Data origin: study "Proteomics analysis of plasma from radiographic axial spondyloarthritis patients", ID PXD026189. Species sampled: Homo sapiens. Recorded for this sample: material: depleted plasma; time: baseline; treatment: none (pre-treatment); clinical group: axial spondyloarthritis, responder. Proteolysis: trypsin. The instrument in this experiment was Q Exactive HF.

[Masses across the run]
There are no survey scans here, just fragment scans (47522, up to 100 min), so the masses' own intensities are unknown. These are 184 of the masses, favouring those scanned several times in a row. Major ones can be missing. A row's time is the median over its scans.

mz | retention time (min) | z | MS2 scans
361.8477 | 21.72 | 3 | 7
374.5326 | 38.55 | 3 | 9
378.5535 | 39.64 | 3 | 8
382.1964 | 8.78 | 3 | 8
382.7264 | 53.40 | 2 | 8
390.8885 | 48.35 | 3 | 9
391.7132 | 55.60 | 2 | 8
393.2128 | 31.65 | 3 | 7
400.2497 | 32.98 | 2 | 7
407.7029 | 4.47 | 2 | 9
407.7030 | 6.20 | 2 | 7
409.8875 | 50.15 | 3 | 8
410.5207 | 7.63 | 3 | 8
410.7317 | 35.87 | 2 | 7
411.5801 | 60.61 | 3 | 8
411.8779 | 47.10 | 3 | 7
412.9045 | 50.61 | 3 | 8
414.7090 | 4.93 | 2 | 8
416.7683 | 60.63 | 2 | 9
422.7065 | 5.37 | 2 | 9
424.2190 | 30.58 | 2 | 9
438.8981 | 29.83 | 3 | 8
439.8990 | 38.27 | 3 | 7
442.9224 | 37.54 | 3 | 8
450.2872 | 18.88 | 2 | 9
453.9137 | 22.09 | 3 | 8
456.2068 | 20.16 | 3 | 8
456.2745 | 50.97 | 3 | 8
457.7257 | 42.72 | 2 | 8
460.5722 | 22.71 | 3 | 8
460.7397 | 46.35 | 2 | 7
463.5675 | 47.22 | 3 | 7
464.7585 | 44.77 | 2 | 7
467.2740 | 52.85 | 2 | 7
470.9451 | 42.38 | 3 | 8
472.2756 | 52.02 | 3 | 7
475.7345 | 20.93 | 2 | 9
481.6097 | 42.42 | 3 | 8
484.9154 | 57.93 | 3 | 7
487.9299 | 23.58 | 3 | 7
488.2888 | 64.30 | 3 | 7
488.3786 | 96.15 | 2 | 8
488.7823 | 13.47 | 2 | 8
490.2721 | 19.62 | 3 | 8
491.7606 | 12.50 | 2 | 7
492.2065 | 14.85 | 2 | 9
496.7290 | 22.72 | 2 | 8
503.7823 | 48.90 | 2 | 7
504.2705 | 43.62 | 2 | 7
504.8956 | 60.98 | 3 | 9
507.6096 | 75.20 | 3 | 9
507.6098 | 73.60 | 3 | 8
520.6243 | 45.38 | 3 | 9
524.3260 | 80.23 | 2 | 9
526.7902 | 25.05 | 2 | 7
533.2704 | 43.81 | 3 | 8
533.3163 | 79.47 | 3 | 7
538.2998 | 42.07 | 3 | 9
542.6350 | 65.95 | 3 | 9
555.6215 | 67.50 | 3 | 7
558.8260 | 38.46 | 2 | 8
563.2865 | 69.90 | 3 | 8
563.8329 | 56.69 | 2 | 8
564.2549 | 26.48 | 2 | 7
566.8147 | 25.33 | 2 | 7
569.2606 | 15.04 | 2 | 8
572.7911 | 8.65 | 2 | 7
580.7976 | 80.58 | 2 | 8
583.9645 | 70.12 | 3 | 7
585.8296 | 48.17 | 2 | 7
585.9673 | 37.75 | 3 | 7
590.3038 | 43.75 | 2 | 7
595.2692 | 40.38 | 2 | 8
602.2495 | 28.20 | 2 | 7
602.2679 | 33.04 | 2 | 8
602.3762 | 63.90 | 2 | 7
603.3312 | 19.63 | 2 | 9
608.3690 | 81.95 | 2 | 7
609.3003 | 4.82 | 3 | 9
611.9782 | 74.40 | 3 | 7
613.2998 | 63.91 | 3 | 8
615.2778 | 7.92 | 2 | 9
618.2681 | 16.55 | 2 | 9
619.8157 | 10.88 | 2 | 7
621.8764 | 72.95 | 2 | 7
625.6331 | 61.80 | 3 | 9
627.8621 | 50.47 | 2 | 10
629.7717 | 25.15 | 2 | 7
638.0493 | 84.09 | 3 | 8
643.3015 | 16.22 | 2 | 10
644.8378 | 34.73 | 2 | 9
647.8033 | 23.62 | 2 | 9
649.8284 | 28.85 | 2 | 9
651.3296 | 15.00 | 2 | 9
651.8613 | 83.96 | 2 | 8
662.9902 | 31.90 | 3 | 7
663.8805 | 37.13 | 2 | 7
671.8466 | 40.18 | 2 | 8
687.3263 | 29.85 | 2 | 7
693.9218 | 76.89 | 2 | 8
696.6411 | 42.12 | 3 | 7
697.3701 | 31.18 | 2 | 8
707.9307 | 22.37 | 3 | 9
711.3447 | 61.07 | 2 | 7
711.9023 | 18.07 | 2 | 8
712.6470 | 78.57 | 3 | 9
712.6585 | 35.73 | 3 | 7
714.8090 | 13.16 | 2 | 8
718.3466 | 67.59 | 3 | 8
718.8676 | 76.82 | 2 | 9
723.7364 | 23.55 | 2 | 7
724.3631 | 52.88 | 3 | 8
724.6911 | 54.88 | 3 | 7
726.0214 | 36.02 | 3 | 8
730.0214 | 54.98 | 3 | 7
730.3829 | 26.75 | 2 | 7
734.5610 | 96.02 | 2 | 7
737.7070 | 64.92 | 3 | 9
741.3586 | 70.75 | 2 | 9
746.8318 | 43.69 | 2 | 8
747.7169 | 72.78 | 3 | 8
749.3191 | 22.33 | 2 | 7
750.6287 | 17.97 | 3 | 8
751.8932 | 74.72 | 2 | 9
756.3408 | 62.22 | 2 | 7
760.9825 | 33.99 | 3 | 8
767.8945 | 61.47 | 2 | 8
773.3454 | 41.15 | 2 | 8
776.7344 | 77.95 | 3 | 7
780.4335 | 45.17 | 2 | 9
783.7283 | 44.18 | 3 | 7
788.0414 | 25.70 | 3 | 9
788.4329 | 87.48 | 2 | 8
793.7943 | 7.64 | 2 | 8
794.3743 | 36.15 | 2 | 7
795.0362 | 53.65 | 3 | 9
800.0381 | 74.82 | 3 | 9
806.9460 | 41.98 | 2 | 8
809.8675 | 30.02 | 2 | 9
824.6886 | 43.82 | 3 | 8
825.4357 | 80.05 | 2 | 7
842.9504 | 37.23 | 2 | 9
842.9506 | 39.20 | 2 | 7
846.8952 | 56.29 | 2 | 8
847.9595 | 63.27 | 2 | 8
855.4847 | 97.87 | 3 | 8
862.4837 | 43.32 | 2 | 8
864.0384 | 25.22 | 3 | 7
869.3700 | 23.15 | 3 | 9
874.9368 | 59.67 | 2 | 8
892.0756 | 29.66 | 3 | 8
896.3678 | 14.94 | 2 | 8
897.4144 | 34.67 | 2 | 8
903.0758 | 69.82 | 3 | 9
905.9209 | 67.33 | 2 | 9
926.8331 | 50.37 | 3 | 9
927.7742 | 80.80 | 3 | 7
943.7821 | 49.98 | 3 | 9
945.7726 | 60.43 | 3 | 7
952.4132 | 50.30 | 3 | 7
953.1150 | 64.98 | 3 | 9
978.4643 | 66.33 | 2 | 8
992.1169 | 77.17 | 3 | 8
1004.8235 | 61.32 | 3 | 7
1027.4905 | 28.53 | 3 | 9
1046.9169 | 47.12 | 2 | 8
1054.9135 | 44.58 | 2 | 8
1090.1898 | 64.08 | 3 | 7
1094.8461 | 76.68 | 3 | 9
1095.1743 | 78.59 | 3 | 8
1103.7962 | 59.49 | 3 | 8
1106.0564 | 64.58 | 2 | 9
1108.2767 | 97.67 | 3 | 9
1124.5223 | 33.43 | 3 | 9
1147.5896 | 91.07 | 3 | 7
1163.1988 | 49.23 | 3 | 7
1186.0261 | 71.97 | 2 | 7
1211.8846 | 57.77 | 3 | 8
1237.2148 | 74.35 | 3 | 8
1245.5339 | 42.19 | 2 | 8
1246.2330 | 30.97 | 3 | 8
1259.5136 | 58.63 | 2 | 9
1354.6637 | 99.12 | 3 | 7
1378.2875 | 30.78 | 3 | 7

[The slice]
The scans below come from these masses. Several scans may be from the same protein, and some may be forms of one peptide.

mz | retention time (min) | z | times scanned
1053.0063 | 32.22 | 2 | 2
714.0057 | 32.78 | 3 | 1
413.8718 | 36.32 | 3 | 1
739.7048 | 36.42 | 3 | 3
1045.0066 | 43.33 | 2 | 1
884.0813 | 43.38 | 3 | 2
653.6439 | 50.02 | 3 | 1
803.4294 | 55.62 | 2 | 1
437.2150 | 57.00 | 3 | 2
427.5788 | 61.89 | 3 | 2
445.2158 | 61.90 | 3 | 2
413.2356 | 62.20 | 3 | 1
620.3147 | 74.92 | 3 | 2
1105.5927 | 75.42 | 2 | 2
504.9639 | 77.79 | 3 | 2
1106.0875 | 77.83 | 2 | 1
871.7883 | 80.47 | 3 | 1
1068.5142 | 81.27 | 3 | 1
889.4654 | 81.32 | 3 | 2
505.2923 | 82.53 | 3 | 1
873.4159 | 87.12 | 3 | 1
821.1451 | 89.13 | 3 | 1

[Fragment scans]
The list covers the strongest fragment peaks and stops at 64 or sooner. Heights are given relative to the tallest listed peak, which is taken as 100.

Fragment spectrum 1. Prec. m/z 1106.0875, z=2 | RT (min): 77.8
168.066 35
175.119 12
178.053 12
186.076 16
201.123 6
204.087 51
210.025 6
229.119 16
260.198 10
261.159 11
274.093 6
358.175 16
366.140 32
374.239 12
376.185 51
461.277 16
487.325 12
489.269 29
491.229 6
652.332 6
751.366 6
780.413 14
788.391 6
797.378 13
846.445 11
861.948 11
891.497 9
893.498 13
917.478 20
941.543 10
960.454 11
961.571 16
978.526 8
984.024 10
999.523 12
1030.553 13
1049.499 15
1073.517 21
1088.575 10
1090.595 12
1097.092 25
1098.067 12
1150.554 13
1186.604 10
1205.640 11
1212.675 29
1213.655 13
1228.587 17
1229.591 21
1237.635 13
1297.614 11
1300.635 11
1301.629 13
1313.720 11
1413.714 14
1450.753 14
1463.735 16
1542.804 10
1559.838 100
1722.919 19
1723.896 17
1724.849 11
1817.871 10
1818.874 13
Likeliest peptide: Q(deam)VFLYPEKDEPTYILNIK - 0.99
Peak assignments: a2 = 201.123, b2 = 229.119, y2 = 260.198, b3-H2O = 358.175, y3 = 374.239, b3 = 376.185, a4 = 461.277, y4 = 487.325, b4 = 489.269, b5 = 652.332, y13++ = 780.413, b13-H2O++ = 797.378, y14++ = 861.948, y8 = 961.571, y9 = 1090.595, parent-H2O++ = 1097.092, y10 = 1205.640, y13-NH3 = 1542.804, y13 = 1559.838, y14 = 1722.919, b14 = 1724.849

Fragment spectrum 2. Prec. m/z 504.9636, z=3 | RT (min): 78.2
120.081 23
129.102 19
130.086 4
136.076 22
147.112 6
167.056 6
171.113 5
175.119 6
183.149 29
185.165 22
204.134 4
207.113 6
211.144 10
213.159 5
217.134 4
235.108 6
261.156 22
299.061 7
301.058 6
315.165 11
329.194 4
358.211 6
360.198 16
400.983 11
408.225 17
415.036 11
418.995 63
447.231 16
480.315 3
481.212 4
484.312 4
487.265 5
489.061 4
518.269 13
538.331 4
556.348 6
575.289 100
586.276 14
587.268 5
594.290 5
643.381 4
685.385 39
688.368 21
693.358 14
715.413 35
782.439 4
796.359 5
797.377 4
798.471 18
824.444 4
Likeliest peptide: NSLKIEIPLPFGGK - 0.99
Peak assignments: immonium F = 120.081, y1-H2O = 129.102, y1-NH3 = 130.086, y1 = 147.112, y2 = 204.134, y3 = 261.156, b3 = 315.165, y7++ = 358.211, y4 = 408.225, internal LKIE = 484.312, b5-H2O = 538.331, b5 = 556.348, b6 = 685.385, y7 = 715.413, b7 = 798.471

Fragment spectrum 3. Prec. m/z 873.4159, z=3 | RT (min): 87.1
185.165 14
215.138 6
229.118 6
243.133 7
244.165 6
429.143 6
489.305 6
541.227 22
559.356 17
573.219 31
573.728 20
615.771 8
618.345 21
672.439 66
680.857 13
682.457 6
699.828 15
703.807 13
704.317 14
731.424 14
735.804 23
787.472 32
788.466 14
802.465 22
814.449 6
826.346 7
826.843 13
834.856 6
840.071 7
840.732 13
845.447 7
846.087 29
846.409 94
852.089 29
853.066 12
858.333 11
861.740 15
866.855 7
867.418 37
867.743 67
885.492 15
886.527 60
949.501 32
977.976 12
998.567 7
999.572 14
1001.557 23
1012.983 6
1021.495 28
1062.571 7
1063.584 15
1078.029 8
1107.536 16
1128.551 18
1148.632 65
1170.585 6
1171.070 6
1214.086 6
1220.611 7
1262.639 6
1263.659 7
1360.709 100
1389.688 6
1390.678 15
Likeliest peptide: QSM(ox)TLSSEVQIPDFDVDLGTILR, carrying a calcium ion in place of two protons (+37.947 Da) at an undetermined site - 0.90
Peak assignments: internal TL = 215.138, internal DL = 229.118, y5 = 559.356, y6 = 672.439, y12++ = 680.857, y7 = 787.472, parent-H2O+++ = 867.418, parent-NH3+++ = 867.743, y8 = 886.527, y17++ = 977.976, y9 = 1001.557, y18-NH3++ = 1012.983, y18++ = 1021.495, y19++ = 1078.029, y20++ = 1128.551, y10 = 1148.632, y11 = 1263.659, y12 = 1360.709

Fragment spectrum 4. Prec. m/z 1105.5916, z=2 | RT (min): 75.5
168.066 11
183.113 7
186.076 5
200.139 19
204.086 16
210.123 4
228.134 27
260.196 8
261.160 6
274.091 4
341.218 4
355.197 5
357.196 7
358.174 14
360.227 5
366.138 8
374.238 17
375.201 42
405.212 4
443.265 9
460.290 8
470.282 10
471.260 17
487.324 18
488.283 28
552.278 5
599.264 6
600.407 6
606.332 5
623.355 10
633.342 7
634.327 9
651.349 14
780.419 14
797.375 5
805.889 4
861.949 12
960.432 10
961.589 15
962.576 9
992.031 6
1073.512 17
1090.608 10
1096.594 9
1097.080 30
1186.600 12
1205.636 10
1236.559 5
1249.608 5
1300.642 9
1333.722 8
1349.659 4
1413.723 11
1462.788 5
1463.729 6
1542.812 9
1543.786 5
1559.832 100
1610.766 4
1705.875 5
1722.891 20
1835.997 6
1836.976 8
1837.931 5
Against scan 1, this peptide measures about 0.99 Da lighter. Shared peaks include that scan's y3, y4, y9, y10, y13, y13++, y14 and y14++. Shifted by that mass: that scan's b2 to 228.134, b3 to 375.201, b4 to 488.283, b5 to 651.349.
Likeliest peptide: QVFLYPEKDEPTYILNIK - 0.99
Peak assignments: a2 = 200.139, b2-H2O = 210.123, b2 = 228.134, y2 = 260.196, internal FL = 261.160, internal ILN = 341.218, internal PEK = 355.197, b3-H2O = 357.196, b3-NH3 = 358.174, internal VFL = 360.227, y3 = 374.238, b3 = 375.201, a4 = 460.290, b4-H2O = 470.282, b4-NH3 = 471.260, y4 = 487.324, b4 = 488.283, b9-NH3++ = 552.278, internal PEKDE = 599.264, y5 = 600.407, a5 = 623.355, b5-H2O = 633.342, b5-NH3 = 634.327, b5 = 651.349, y13++ = 780.419, b13-NH3++ = 797.375, b13++ = 805.889, y14++ = 861.949, y16++ = 992.031, y9 = 1090.608, parent-H2O++ = 1096.594, parent-NH3++ = 1097.080, y10 = 1205.636, b10 = 1249.608, y11 = 1333.722, y12 = 1462.788, y13-NH3 = 1542.812, y13 = 1559.832, b13 = 1610.766, y14 = 1722.891, y15 = 1835.997

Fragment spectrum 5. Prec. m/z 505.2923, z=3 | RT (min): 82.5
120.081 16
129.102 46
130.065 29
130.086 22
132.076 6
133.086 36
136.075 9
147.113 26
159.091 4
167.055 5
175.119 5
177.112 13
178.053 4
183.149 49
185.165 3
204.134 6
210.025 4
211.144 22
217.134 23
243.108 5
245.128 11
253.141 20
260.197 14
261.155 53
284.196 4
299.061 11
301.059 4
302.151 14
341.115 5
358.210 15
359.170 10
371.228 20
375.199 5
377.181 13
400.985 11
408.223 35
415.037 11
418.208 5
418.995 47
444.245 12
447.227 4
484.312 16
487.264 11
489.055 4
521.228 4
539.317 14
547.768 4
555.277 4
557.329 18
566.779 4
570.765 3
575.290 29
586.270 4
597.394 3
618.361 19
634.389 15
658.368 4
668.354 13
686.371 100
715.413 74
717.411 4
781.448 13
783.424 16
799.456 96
Compared with scan 2, this peptide measures about 0.99 Da heavier. Recurring here: scan 2's y1, y2, y3, y4, y7 and y7++. Moved by the same mass: scan 2's b5 to 557.329, b6 to 686.371, b7 to 799.456.
Likeliest peptide: N(deam)SLKIEIPLPFGGK - 0.99
Peak assignments: immonium F = 120.081, y1-H2O = 129.102, y1-NH3 = 130.086, y1 = 147.113, internal IP-CO = 183.149, y2 = 204.134, internal IP = 211.144, internal PF-CO = 217.134, internal PF = 245.128, y5++ = 253.141, y3 = 261.155, internal PFG = 302.151, y7++ = 358.210, internal PFGG = 359.170, internal KIE = 371.228, y4 = 408.223, b4 = 444.245, internal LKIE = 484.312, b5-H2O = 539.317, b5 = 557.329, y6 = 618.361, b6-H2O = 668.354, b6 = 686.371, y7 = 715.413, b7-H2O = 781.448, b7 = 799.456

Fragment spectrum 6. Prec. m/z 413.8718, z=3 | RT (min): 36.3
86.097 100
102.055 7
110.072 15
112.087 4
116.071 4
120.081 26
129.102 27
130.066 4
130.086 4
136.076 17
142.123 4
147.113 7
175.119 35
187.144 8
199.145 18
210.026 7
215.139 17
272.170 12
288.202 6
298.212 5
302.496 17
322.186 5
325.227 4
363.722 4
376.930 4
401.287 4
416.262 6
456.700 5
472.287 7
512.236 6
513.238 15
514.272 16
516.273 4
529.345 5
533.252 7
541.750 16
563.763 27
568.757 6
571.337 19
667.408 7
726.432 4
Likeliest peptide: LTISEQNIQR and a calcium ion in place of two protons (+37.947 Da), position not fixed by the fragments - 0.90
Peak assignments: immonium L/I = 86.097, immonium R-NH3 = 112.087, y1 = 175.119, a2 = 187.144, b2 = 215.139, y3 = 416.262, y7++ = 456.700, y8++ = 513.238, y9++ = 563.763

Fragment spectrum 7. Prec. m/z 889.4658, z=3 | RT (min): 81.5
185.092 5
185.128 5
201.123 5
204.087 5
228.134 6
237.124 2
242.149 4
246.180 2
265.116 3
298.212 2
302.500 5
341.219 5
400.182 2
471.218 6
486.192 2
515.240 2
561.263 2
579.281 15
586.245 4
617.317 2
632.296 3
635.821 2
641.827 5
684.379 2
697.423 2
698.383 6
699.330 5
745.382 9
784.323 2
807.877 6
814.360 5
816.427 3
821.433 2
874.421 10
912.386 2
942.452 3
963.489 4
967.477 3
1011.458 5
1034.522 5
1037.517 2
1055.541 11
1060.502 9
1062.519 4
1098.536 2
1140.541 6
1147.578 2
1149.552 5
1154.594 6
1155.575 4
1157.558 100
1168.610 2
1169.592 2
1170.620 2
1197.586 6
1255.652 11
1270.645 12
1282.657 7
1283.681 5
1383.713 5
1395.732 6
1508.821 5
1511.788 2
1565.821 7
Likeliest peptide: SPSQADIN(deam)KIVQILPWEQNEQVK picked at isotope +1 - 0.90
Peak assignments: b2 = 185.092, internal VQ = 228.134, internal QI = 242.149, y2 = 246.180, internal IVQ = 341.219, b4 = 400.182, b5 = 471.218, y9++ = 579.281, b6 = 586.245, y5 = 617.317, y10++ = 635.821, b12++ = 641.827, b13++ = 698.383, b7 = 699.330, y6 = 745.382, internal PWEQNE = 784.323, b8 = 814.360, y7 = 874.421, b9 = 942.452, b10-H2O = 1037.517, b10 = 1055.541, y8 = 1060.502, y9-NH3 = 1140.541, b11 = 1154.594, y9 = 1157.558, y10 = 1270.645, b12 = 1282.657, y11 = 1383.713, b13 = 1395.732, b14 = 1508.821, y12 = 1511.788

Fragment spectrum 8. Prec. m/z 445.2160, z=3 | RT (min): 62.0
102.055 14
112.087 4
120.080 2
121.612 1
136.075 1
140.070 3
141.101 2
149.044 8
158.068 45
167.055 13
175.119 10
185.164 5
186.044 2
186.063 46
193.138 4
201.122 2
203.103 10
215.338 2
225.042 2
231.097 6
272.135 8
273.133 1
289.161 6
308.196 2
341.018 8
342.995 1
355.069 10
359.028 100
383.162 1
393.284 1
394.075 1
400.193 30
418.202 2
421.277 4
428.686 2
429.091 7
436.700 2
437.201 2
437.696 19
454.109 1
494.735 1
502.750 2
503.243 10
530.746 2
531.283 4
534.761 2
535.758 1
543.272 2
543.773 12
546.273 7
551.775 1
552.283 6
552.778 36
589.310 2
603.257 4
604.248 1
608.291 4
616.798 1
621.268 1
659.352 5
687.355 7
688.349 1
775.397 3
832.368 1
Likeliest peptide: none found

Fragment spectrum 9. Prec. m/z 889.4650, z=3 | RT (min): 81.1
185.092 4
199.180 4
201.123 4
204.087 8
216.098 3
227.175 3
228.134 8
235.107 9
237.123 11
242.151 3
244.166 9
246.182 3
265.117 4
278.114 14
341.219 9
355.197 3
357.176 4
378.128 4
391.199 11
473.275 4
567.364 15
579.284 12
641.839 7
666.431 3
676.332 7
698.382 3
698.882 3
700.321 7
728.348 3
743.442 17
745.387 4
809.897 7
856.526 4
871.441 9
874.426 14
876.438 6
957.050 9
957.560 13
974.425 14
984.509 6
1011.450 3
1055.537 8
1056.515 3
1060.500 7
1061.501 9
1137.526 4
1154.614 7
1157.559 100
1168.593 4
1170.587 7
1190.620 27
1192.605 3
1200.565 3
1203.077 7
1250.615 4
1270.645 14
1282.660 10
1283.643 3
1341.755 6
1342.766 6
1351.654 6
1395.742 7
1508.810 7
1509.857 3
Likeliest peptide: SPSQ(deam)ADINKIVQILPWEQNEQVK picked at isotope +1 - 0.90
Peak assignments: b2 = 185.092, internal IL-CO = 199.180, internal IL = 227.175, internal IN = 228.134, internal QI = 242.151, y2 = 246.182, internal IVQ = 341.219, internal EQV = 357.176, y9++ = 579.284, b12++ = 641.839, b13++ = 698.382, b13++ 13C = 698.882, b7 = 700.321, y6-NH3 = 728.348, y6 = 745.387, y7 = 874.426, b10 = 1055.537, y8 = 1060.500, y8 13C = 1061.501, b11 = 1154.614, y9 = 1157.559, y10 = 1270.645, b12 = 1282.660, b13 = 1395.742, b14 = 1508.810

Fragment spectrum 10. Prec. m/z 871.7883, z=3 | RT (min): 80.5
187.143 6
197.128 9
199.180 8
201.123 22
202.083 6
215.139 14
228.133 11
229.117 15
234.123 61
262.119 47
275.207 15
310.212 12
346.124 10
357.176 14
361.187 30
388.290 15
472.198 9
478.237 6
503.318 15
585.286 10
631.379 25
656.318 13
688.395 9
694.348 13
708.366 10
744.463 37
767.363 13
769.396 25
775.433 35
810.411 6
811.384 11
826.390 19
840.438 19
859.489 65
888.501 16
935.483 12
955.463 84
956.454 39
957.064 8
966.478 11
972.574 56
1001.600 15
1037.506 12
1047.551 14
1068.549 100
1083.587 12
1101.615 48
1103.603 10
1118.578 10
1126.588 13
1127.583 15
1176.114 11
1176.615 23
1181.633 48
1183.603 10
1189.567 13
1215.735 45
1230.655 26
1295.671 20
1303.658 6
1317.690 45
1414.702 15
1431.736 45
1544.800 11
Likeliest peptide: NFVASHIAN(deam)ILNSEELDIQDLKK picked at isotope +1 - 0.90
Peak assignments: internal N(deam)I-CO = 201.123, internal NS = 202.083, internal LN = 228.133, internal N(deam)I = 229.117, a2 = 234.123, b2 = 262.119, y2 = 275.207, internal SEE = 346.124, internal DIQ = 357.176, b3 = 361.187, y3 = 388.290, b9++ = 478.237, y4 = 503.318, y5 = 631.379, b6 = 656.318, y6 = 744.463, b7 = 769.396, b8 = 840.438, y7 = 859.489, b9 = 955.463, y8 = 972.574, y18++ = 1047.551, b10 = 1068.549, y9 = 1101.615, y20++ = 1126.588, y21++ = 1176.114, y21++ 13C = 1176.615, b11 = 1181.633, y10 = 1230.655, b12 = 1295.671, y11 = 1317.690, y12-NH3 = 1414.702, y12 = 1431.736, y13 = 1544.800

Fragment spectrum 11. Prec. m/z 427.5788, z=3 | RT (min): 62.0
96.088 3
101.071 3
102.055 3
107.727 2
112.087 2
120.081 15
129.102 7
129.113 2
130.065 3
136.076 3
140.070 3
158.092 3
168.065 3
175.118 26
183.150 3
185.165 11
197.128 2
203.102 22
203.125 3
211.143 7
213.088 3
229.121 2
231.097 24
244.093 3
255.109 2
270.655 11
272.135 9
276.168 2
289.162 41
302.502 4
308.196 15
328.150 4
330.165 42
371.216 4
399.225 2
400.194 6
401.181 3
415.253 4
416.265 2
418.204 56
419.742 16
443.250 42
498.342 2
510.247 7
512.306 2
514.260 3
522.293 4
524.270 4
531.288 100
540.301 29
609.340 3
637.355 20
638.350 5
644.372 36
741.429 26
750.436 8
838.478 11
Likeliest peptide: TEVIPPLIENR - 0.99
Peak assignments: immonium E = 102.055, immonium R-NH3 = 112.087, immonium R = 129.113, y1-NH3 = 158.092, y1 = 175.118, internal IP-CO = 183.150, a2 = 203.102, internal IP = 211.143, b2-H2O = 213.088, b2 = 231.097, internal EN = 244.093, y2-NH3 = 272.135, y2 = 289.162, internal IPP = 308.196, b3 = 330.165, y6++ = 371.216, y3-H2O = 400.194, y3-NH3 = 401.181, a4 = 415.253, y3 = 418.204, y7++ = 419.742, b4 = 443.250, a5 = 512.306, y4-NH3 = 514.260, b5-H2O = 522.293, y4 = 531.288, b5 = 540.301, b6 = 637.355, y5 = 644.372, y6 = 741.429, b7 = 750.436, y7 = 838.478

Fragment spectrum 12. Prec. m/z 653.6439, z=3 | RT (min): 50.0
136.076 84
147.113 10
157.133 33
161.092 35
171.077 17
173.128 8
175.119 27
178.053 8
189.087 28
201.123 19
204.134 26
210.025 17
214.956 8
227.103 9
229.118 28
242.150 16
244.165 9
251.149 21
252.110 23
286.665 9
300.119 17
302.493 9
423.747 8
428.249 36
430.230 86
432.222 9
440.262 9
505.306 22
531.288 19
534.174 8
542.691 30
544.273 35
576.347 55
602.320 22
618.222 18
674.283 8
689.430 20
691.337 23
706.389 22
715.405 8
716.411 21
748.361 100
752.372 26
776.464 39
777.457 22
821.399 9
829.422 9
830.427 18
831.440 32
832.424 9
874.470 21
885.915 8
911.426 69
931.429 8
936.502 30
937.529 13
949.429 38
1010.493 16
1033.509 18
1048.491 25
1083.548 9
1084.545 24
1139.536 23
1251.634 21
Likeliest peptide: TSQ(deam)C(cam)TLKEVYGFNPEGK - 0.99
Peak assignments: immonium Y = 136.076, y1 = 147.113, a2 = 161.092, b2-H2O = 171.077, b2 = 189.087, internal EV-CO = 201.123, y2 = 204.134, internal PE = 227.103, internal EV = 229.118, b3-H2O = 300.119, y4 = 430.230, y5 = 544.273, b6-H2O = 674.283, y6 = 691.337, y7 = 748.361, y14++ = 821.399, y15++ = 885.915, y8 = 911.426, b8 = 949.429, y9 = 1010.493, b9 = 1048.491, y10 = 1139.536

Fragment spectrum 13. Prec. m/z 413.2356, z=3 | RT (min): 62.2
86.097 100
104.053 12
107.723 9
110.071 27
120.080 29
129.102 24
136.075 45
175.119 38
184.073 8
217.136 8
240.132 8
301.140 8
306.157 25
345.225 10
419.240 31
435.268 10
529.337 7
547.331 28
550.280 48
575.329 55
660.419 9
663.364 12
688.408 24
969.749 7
Likeliest peptide: RLAAYLMLMR - 0.99
Peak assignments: immonium L/I = 86.097, immonium M = 104.053, immonium Y = 136.075, y1 = 175.119, y2 = 306.157, y3 = 419.240, a5 = 547.331, y4 = 550.280, b5 = 575.329, a6 = 660.419, y5 = 663.364, b6 = 688.408

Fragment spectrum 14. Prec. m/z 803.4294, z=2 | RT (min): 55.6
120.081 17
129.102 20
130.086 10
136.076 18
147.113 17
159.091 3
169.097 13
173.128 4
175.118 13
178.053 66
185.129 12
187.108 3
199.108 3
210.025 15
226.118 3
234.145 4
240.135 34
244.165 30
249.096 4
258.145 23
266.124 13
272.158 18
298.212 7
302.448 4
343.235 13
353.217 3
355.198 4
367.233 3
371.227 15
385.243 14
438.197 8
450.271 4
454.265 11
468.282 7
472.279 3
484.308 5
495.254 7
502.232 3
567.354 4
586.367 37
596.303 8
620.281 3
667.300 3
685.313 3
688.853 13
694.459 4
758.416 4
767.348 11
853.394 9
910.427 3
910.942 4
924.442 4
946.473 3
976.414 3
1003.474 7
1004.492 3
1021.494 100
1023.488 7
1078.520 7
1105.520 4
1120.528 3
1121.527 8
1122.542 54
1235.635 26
Likeliest peptide: VSALLTPAEQTGTW(kyn)K - 0.65
Peak assignments: y1-H2O = 129.102, y1-NH3 = 130.086, y1 = 147.113, immonium W = 159.091, b2-H2O = 169.097, internal AL = 185.129, b2 = 187.108, internal TP = 199.108, b3-H2O = 240.135, b3 = 258.145, internal SAL = 272.158, internal ALL = 298.212, a4 = 343.235, b4-H2O = 353.217, b4 = 371.227, internal SALL = 385.243, b5 = 484.308, y4 = 495.254, b6-H2O = 567.354, y5 = 596.303, y8 = 924.442, y9 = 1021.494, y10-NH3 = 1105.520, y10 = 1122.542, y11 = 1235.635

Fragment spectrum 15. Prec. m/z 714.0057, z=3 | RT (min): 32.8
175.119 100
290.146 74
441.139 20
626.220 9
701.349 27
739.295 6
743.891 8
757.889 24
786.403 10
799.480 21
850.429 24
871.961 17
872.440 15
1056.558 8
Likeliest peptide: KGNVATEISTERDLGQC(triox)DR - 0.40
Peak assignments: y1 = 175.119, y2 = 290.146, y3 = 441.139, y5 = 626.220, b13++ = 701.349, y6 = 739.295, b14++ = 757.889, b15++ = 786.403, b16++ = 850.429

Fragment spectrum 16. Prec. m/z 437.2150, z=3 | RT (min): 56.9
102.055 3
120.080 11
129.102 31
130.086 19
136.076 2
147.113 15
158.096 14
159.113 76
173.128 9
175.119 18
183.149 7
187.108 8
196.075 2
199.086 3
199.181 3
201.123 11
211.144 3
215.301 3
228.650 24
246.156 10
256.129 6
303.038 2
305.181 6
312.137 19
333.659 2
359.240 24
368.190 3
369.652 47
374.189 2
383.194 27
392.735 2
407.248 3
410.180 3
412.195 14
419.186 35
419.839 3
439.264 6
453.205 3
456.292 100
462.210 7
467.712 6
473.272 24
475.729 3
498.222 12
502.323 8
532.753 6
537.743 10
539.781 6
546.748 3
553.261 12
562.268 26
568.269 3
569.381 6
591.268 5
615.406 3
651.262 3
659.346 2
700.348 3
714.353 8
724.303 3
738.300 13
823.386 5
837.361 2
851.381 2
Likeliest peptide: SVSLPSLDPASAK and a calcium ion in place of two protons (+37.947 Da), position not fixed by the fragments - 0.40
Peak assignments: y1-H2O = 129.102, y1-NH3 = 130.086, y1 = 147.113, a2 = 159.113, b2 = 187.108, y2-NH3 = 201.123, b3-H2O = 256.129, y3 = 305.181, y9-H2O++ = 453.205, y9++ = 462.210, y5 = 473.272, y11-H2O++ = 553.261, y11++ = 562.268, b8 = 837.361

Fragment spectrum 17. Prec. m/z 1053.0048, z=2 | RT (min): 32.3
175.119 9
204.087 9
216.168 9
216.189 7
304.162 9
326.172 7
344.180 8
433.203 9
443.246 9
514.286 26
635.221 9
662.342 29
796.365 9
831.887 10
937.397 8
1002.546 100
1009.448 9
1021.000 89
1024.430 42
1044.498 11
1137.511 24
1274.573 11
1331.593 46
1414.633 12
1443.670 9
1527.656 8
Likeliest peptide: ITEVALM(ox)GHLSC(cam)DTKEER - 0.99
Peak assignments: y1 = 175.119, y2 = 304.162, b3-H2O = 326.172, b3 = 344.180, y3 = 433.203, b4 = 443.246, b5 = 514.286, y5 = 662.342, y13++ = 796.365, y14++ = 831.887, y7 = 937.397, parent-CH4SO++ = 1021.000, y8 = 1024.430, parent-NH3++ = 1044.498, y9 = 1137.511, y10 = 1274.573, y11 = 1331.593, y12-CH4SO = 1414.633, b13 = 1443.670

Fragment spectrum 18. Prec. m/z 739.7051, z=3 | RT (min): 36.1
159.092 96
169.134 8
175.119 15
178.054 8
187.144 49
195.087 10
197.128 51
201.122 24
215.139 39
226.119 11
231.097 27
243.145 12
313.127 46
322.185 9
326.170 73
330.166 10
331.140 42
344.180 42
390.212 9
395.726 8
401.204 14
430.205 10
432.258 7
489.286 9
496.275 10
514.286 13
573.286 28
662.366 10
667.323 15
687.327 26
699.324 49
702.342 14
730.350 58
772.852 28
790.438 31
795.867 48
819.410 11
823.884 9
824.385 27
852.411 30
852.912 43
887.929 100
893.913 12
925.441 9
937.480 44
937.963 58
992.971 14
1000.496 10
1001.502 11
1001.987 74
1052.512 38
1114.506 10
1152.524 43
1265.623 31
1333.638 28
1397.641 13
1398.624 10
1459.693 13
Relative to scan 17, this peptide measures about 112.10 Da heavier. The peaks in common include that scan's b3 and b5. Moved by the same mass, divided by the ion's charge: scan 17's y13++ to 852.411 (y14++ here), y14++ to 887.929 (y15++ here).
Likeliest peptide: ITEVALMGHLSC(cam)DTKEERK - 0.99
Peak assignments: a2 = 187.144, internal GH = 195.087, b2-H2O = 197.128, internal LS = 201.122, b2 = 215.139, internal TE = 231.097, b3-H2O = 326.170, internal TEV = 330.166, b3 = 344.180, y6++ = 395.726, internal TEVA = 401.204, y3 = 432.258, b5-H2O = 496.275, b5 = 514.286, y12++ = 730.350, y6 = 790.438, y13++ = 795.867, y14++ = 852.411, y14++ 13C = 852.912, y15++ = 887.929, y17-H2O++ = 992.971, y17++ = 1001.987, y18++ = 1052.512, y9 = 1152.524, y10 = 1265.623, y12 = 1459.693

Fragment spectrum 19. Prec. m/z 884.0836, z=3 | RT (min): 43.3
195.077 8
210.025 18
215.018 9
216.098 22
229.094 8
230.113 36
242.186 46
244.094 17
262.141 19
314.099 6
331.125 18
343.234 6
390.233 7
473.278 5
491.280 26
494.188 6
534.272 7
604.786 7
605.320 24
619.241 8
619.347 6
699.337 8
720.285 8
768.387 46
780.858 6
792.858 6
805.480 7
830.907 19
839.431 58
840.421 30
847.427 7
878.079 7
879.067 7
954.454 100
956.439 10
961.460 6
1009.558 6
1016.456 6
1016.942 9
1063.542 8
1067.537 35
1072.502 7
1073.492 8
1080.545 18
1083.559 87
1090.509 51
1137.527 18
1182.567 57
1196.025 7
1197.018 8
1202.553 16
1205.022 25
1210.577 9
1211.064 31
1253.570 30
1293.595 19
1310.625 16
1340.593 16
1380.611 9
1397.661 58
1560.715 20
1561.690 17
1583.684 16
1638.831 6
Likeliest peptide: LKTQ(deam)FNNNEYSQDLDAYNTKDK - 0.60; or LKTQFNN(deam)NEYSQDLDAYNTKDK - 0.20; or LKTQFN(deam)NNEYSQDLDAYNTKDK - 0.15
Peak assignments, taking the likeliest candidate: internal SQ = 216.098, internal NN = 229.094, b2 = 242.186, internal NE = 244.094, y2 = 262.141, internal SQD = 331.125, b3 = 343.234, y3 = 390.233, y4-H2O = 473.278, y4 = 491.280, internal NEYS = 494.188, y9++ = 534.272, y5 = 605.320, b5 = 619.347, y12++ = 699.337, y6 = 768.387, y13++ = 780.858, y7 = 839.431, b7 = 847.427, parent-H2O+++ = 878.079, y8 = 954.454, b8 = 961.460, y17++ = 1016.456, y9 = 1067.537, b9-H2O = 1072.502, b9-NH3 = 1073.492, b9 = 1090.509, y10 = 1182.567, y20-H2O++ = 1196.025, y20++ = 1205.022, b10 = 1253.570, y11-NH3 = 1293.595, y11 = 1310.625, b11 = 1340.593, y12-NH3 = 1380.611, y12 = 1397.661, y13 = 1560.715, b13 = 1583.684

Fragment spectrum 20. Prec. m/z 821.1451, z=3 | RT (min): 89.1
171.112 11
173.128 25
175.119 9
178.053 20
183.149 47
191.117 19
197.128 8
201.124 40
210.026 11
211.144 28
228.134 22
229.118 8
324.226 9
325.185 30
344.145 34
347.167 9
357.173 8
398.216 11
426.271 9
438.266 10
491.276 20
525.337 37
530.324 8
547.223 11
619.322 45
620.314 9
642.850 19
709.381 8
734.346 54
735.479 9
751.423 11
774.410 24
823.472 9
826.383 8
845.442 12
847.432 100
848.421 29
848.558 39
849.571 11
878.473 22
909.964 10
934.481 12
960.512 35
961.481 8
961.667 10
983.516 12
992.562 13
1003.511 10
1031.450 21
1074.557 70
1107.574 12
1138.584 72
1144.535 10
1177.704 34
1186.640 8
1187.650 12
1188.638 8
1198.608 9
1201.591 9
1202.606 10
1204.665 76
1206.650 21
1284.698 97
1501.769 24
Likeliest peptide: SPIKVPLLLSEPINIIDALEMR - 0.98
Peak assignments: y1 = 175.119, internal PLL = 324.226, internal PIN = 325.185, b4 = 426.271, internal PINI = 438.266, b5 = 525.337, y5 = 619.322, y11++ = 642.850, y6 = 734.346, b7 = 735.479, y7 = 847.432, b8 = 848.558, y8 = 960.512, y9 = 1074.557, b11 = 1177.704, y10 = 1187.650, y11 = 1284.698

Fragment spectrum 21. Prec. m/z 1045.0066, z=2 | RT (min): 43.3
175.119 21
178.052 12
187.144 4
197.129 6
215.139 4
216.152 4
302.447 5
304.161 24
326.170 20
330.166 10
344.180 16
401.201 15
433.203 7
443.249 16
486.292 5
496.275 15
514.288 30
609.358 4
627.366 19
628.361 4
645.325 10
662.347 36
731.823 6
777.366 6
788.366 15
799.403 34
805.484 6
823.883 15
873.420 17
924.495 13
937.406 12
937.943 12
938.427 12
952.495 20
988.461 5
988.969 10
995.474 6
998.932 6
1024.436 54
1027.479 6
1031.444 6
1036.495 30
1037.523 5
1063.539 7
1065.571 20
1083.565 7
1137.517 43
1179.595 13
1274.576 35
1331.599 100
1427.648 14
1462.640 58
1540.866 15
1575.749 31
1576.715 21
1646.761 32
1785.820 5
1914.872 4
Against scan 17, this peptide measures about 16.00 Da lighter. Shared peaks include scan 17's y2, y3, y5, y7, y8, y9, y10 and y11. Shifted by that mass, divided by the ion's charge: that scan's y13++ to 788.366, y14++ to 823.883.
Likeliest peptide: ITEVALMGHLSC(cam)DTKEER - 0.99
Peak assignments: y1 = 175.119, a2 = 187.144, b2-H2O = 197.129, b2 = 215.139, y2 = 304.161, b3-H2O = 326.170, internal TEV = 330.166, b3 = 344.180, internal TEVA = 401.201, y3 = 433.203, b4 = 443.249, a5 = 486.292, b5-H2O = 496.275, b5 = 514.288, b6-H2O = 609.358, b6 = 627.366, y5-NH3 = 645.325, y5 = 662.347, y12++ = 731.823, y6 = 777.366, y13++ = 788.366, y14++ = 823.883, y15++ = 873.420, a9 = 924.495, y7 = 937.406, y16++ = 937.943, b9 = 952.495, y17++ = 988.461, y17++ 13C = 988.969, y8 = 1024.436, parent-NH3++ = 1036.495, b10 = 1065.571, y9 = 1137.517, y10 = 1274.576, y11 = 1331.599, y12 = 1462.640, y14 = 1646.761, b17 = 1914.872

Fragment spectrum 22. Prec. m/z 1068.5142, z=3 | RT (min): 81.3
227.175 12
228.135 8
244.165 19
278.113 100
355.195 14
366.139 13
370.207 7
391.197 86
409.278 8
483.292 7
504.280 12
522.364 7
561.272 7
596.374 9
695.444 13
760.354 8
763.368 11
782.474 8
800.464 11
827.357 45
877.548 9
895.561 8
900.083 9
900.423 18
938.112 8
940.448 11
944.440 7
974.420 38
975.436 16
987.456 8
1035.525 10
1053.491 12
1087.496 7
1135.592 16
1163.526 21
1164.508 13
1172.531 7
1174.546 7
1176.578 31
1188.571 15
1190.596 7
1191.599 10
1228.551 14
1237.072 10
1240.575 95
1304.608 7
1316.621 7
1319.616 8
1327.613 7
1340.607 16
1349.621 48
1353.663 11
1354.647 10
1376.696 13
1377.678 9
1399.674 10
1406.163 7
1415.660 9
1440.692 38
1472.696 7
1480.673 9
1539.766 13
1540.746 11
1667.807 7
Likeliest peptide: LLLQ(deam)M(ox)DSSATAYGSTVSKRVAWHYDEEK picked at isotope +1 - 0.25; or LLLQM(ox)DSSATAYGSTVSKRVAWHYDEEK picked at isotope +2 - 0.10
Peak assignments, taking the likeliest candidate: b2 = 227.175, b25++ = 1399.674

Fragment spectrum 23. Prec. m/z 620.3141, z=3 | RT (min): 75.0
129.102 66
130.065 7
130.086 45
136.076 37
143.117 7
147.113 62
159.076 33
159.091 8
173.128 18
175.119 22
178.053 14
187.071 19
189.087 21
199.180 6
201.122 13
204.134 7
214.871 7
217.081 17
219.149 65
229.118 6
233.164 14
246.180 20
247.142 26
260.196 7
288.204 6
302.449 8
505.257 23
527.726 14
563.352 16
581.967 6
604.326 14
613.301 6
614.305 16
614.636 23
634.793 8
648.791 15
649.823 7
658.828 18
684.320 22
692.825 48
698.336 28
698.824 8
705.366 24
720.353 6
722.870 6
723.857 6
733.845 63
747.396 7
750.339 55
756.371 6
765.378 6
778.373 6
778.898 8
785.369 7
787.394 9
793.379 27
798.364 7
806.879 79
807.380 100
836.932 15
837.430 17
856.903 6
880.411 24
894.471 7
Likeliest peptide: DAVEKPQEFTIVAFVK with a calcium ion in place of two protons (+37.947 Da); the site is not settled - 0.90
Peak assignments: y1-H2O = 129.102, y1-NH3 = 130.086, y1 = 147.113, a2 = 159.076, b2 = 187.071, y2 = 246.180, y5 = 563.352, y15+++ = 581.967, parent-H2O+++ = 614.305, parent-NH3+++ = 614.636, b11++ = 648.791, y11-H2O++ = 649.823, y11++ = 658.828, b12++ = 698.336, y12++ = 722.870, b13++ = 733.845, y13-NH3++ = 778.898, y13++ = 787.394, b14-H2O++ = 798.364, b14++ = 807.380, y14++ = 836.932, y14++ 13C = 837.430, b15++ = 856.903

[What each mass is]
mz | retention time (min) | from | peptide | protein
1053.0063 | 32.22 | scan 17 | ITEVALM(ox)GHLSC(cam)DTKEER | APOB
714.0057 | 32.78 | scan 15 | KGNVATEISTERDLGQC(triox)DR (only a guess) | APOB, if the peptide is right
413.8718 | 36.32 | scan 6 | LTISEQNIQR with a calcium ion in place of two protons (+37.947 Da) (unlocalised) | APOB
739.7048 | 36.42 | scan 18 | ITEVALMGHLSC(cam)DTKEERK | APOB
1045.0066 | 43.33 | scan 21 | ITEVALMGHLSC(cam)DTKEER | APOB
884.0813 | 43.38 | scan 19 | LKTQ(deam)FNNNEYSQDLDAYNTKDK (site uncertain) | APOB
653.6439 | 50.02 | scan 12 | TSQ(deam)C(cam)TLKEVYGFNPEGK | APOB
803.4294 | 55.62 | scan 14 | VSALLTPAEQTGTW(kyn)K (uncertain) | APOB, if the peptide is right
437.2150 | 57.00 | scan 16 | SVSLPSLDPASAK with a calcium ion in place of two protons (+37.947 Da); the site is not settled (only a guess) | APOB, if the peptide is right
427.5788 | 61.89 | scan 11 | TEVIPPLIENR | APOB
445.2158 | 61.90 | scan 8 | no label | -
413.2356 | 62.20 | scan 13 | RLAAYLMLMR | APOB
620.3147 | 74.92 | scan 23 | DAVEKPQEFTIVAFVK with a calcium ion in place of two protons (+37.947 Da); the site is not settled | APOB
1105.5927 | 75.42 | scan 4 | QVFLYPEKDEPTYILNIK | APOB
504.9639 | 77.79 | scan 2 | NSLKIEIPLPFGGK | APOB
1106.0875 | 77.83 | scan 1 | Q(deam)VFLYPEKDEPTYILNIK | APOB
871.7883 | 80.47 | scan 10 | NFVASHIAN(deam)ILNSEELDIQDLKK picked at isotope +1 | APOB
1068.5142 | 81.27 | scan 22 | LLLQ(deam)M(ox)DSSATAYGSTVSKRVAWHYDEEK picked at isotope +1 (only a guess) | APOB, if the peptide is right
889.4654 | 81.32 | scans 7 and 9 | SPSQADIN(deam)KIVQILPWEQNEQVK picked at isotope +1 | APOB
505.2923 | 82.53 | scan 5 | N(deam)SLKIEIPLPFGGK | APOB
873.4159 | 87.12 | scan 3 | QSM(ox)TLSSEVQIPDFDVDLGTILR and a calcium ion in place of two protons (+37.947 Da), position not fixed by the fragments | APOB
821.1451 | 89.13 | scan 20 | SPIKVPLLLSEPINIIDALEMR | APOB

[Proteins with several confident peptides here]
- Scans 1, 2, 3, 4, 5, 6, 7, 9, 10, 11, 12, 13, 17, 18, 19, 20, 21 and 23: 14 peptides of Apolipoprotein B-100 (APOB, P04114). These scans cover residues 94-110, 140-157, 335-344, 558-613, 950-960, 1056-1078, 1101-1119, 1292-1305, 1983-2004 and 2022-2059 of its 4563 residues. Scans 14, 15, 16 and 22 may belong here too.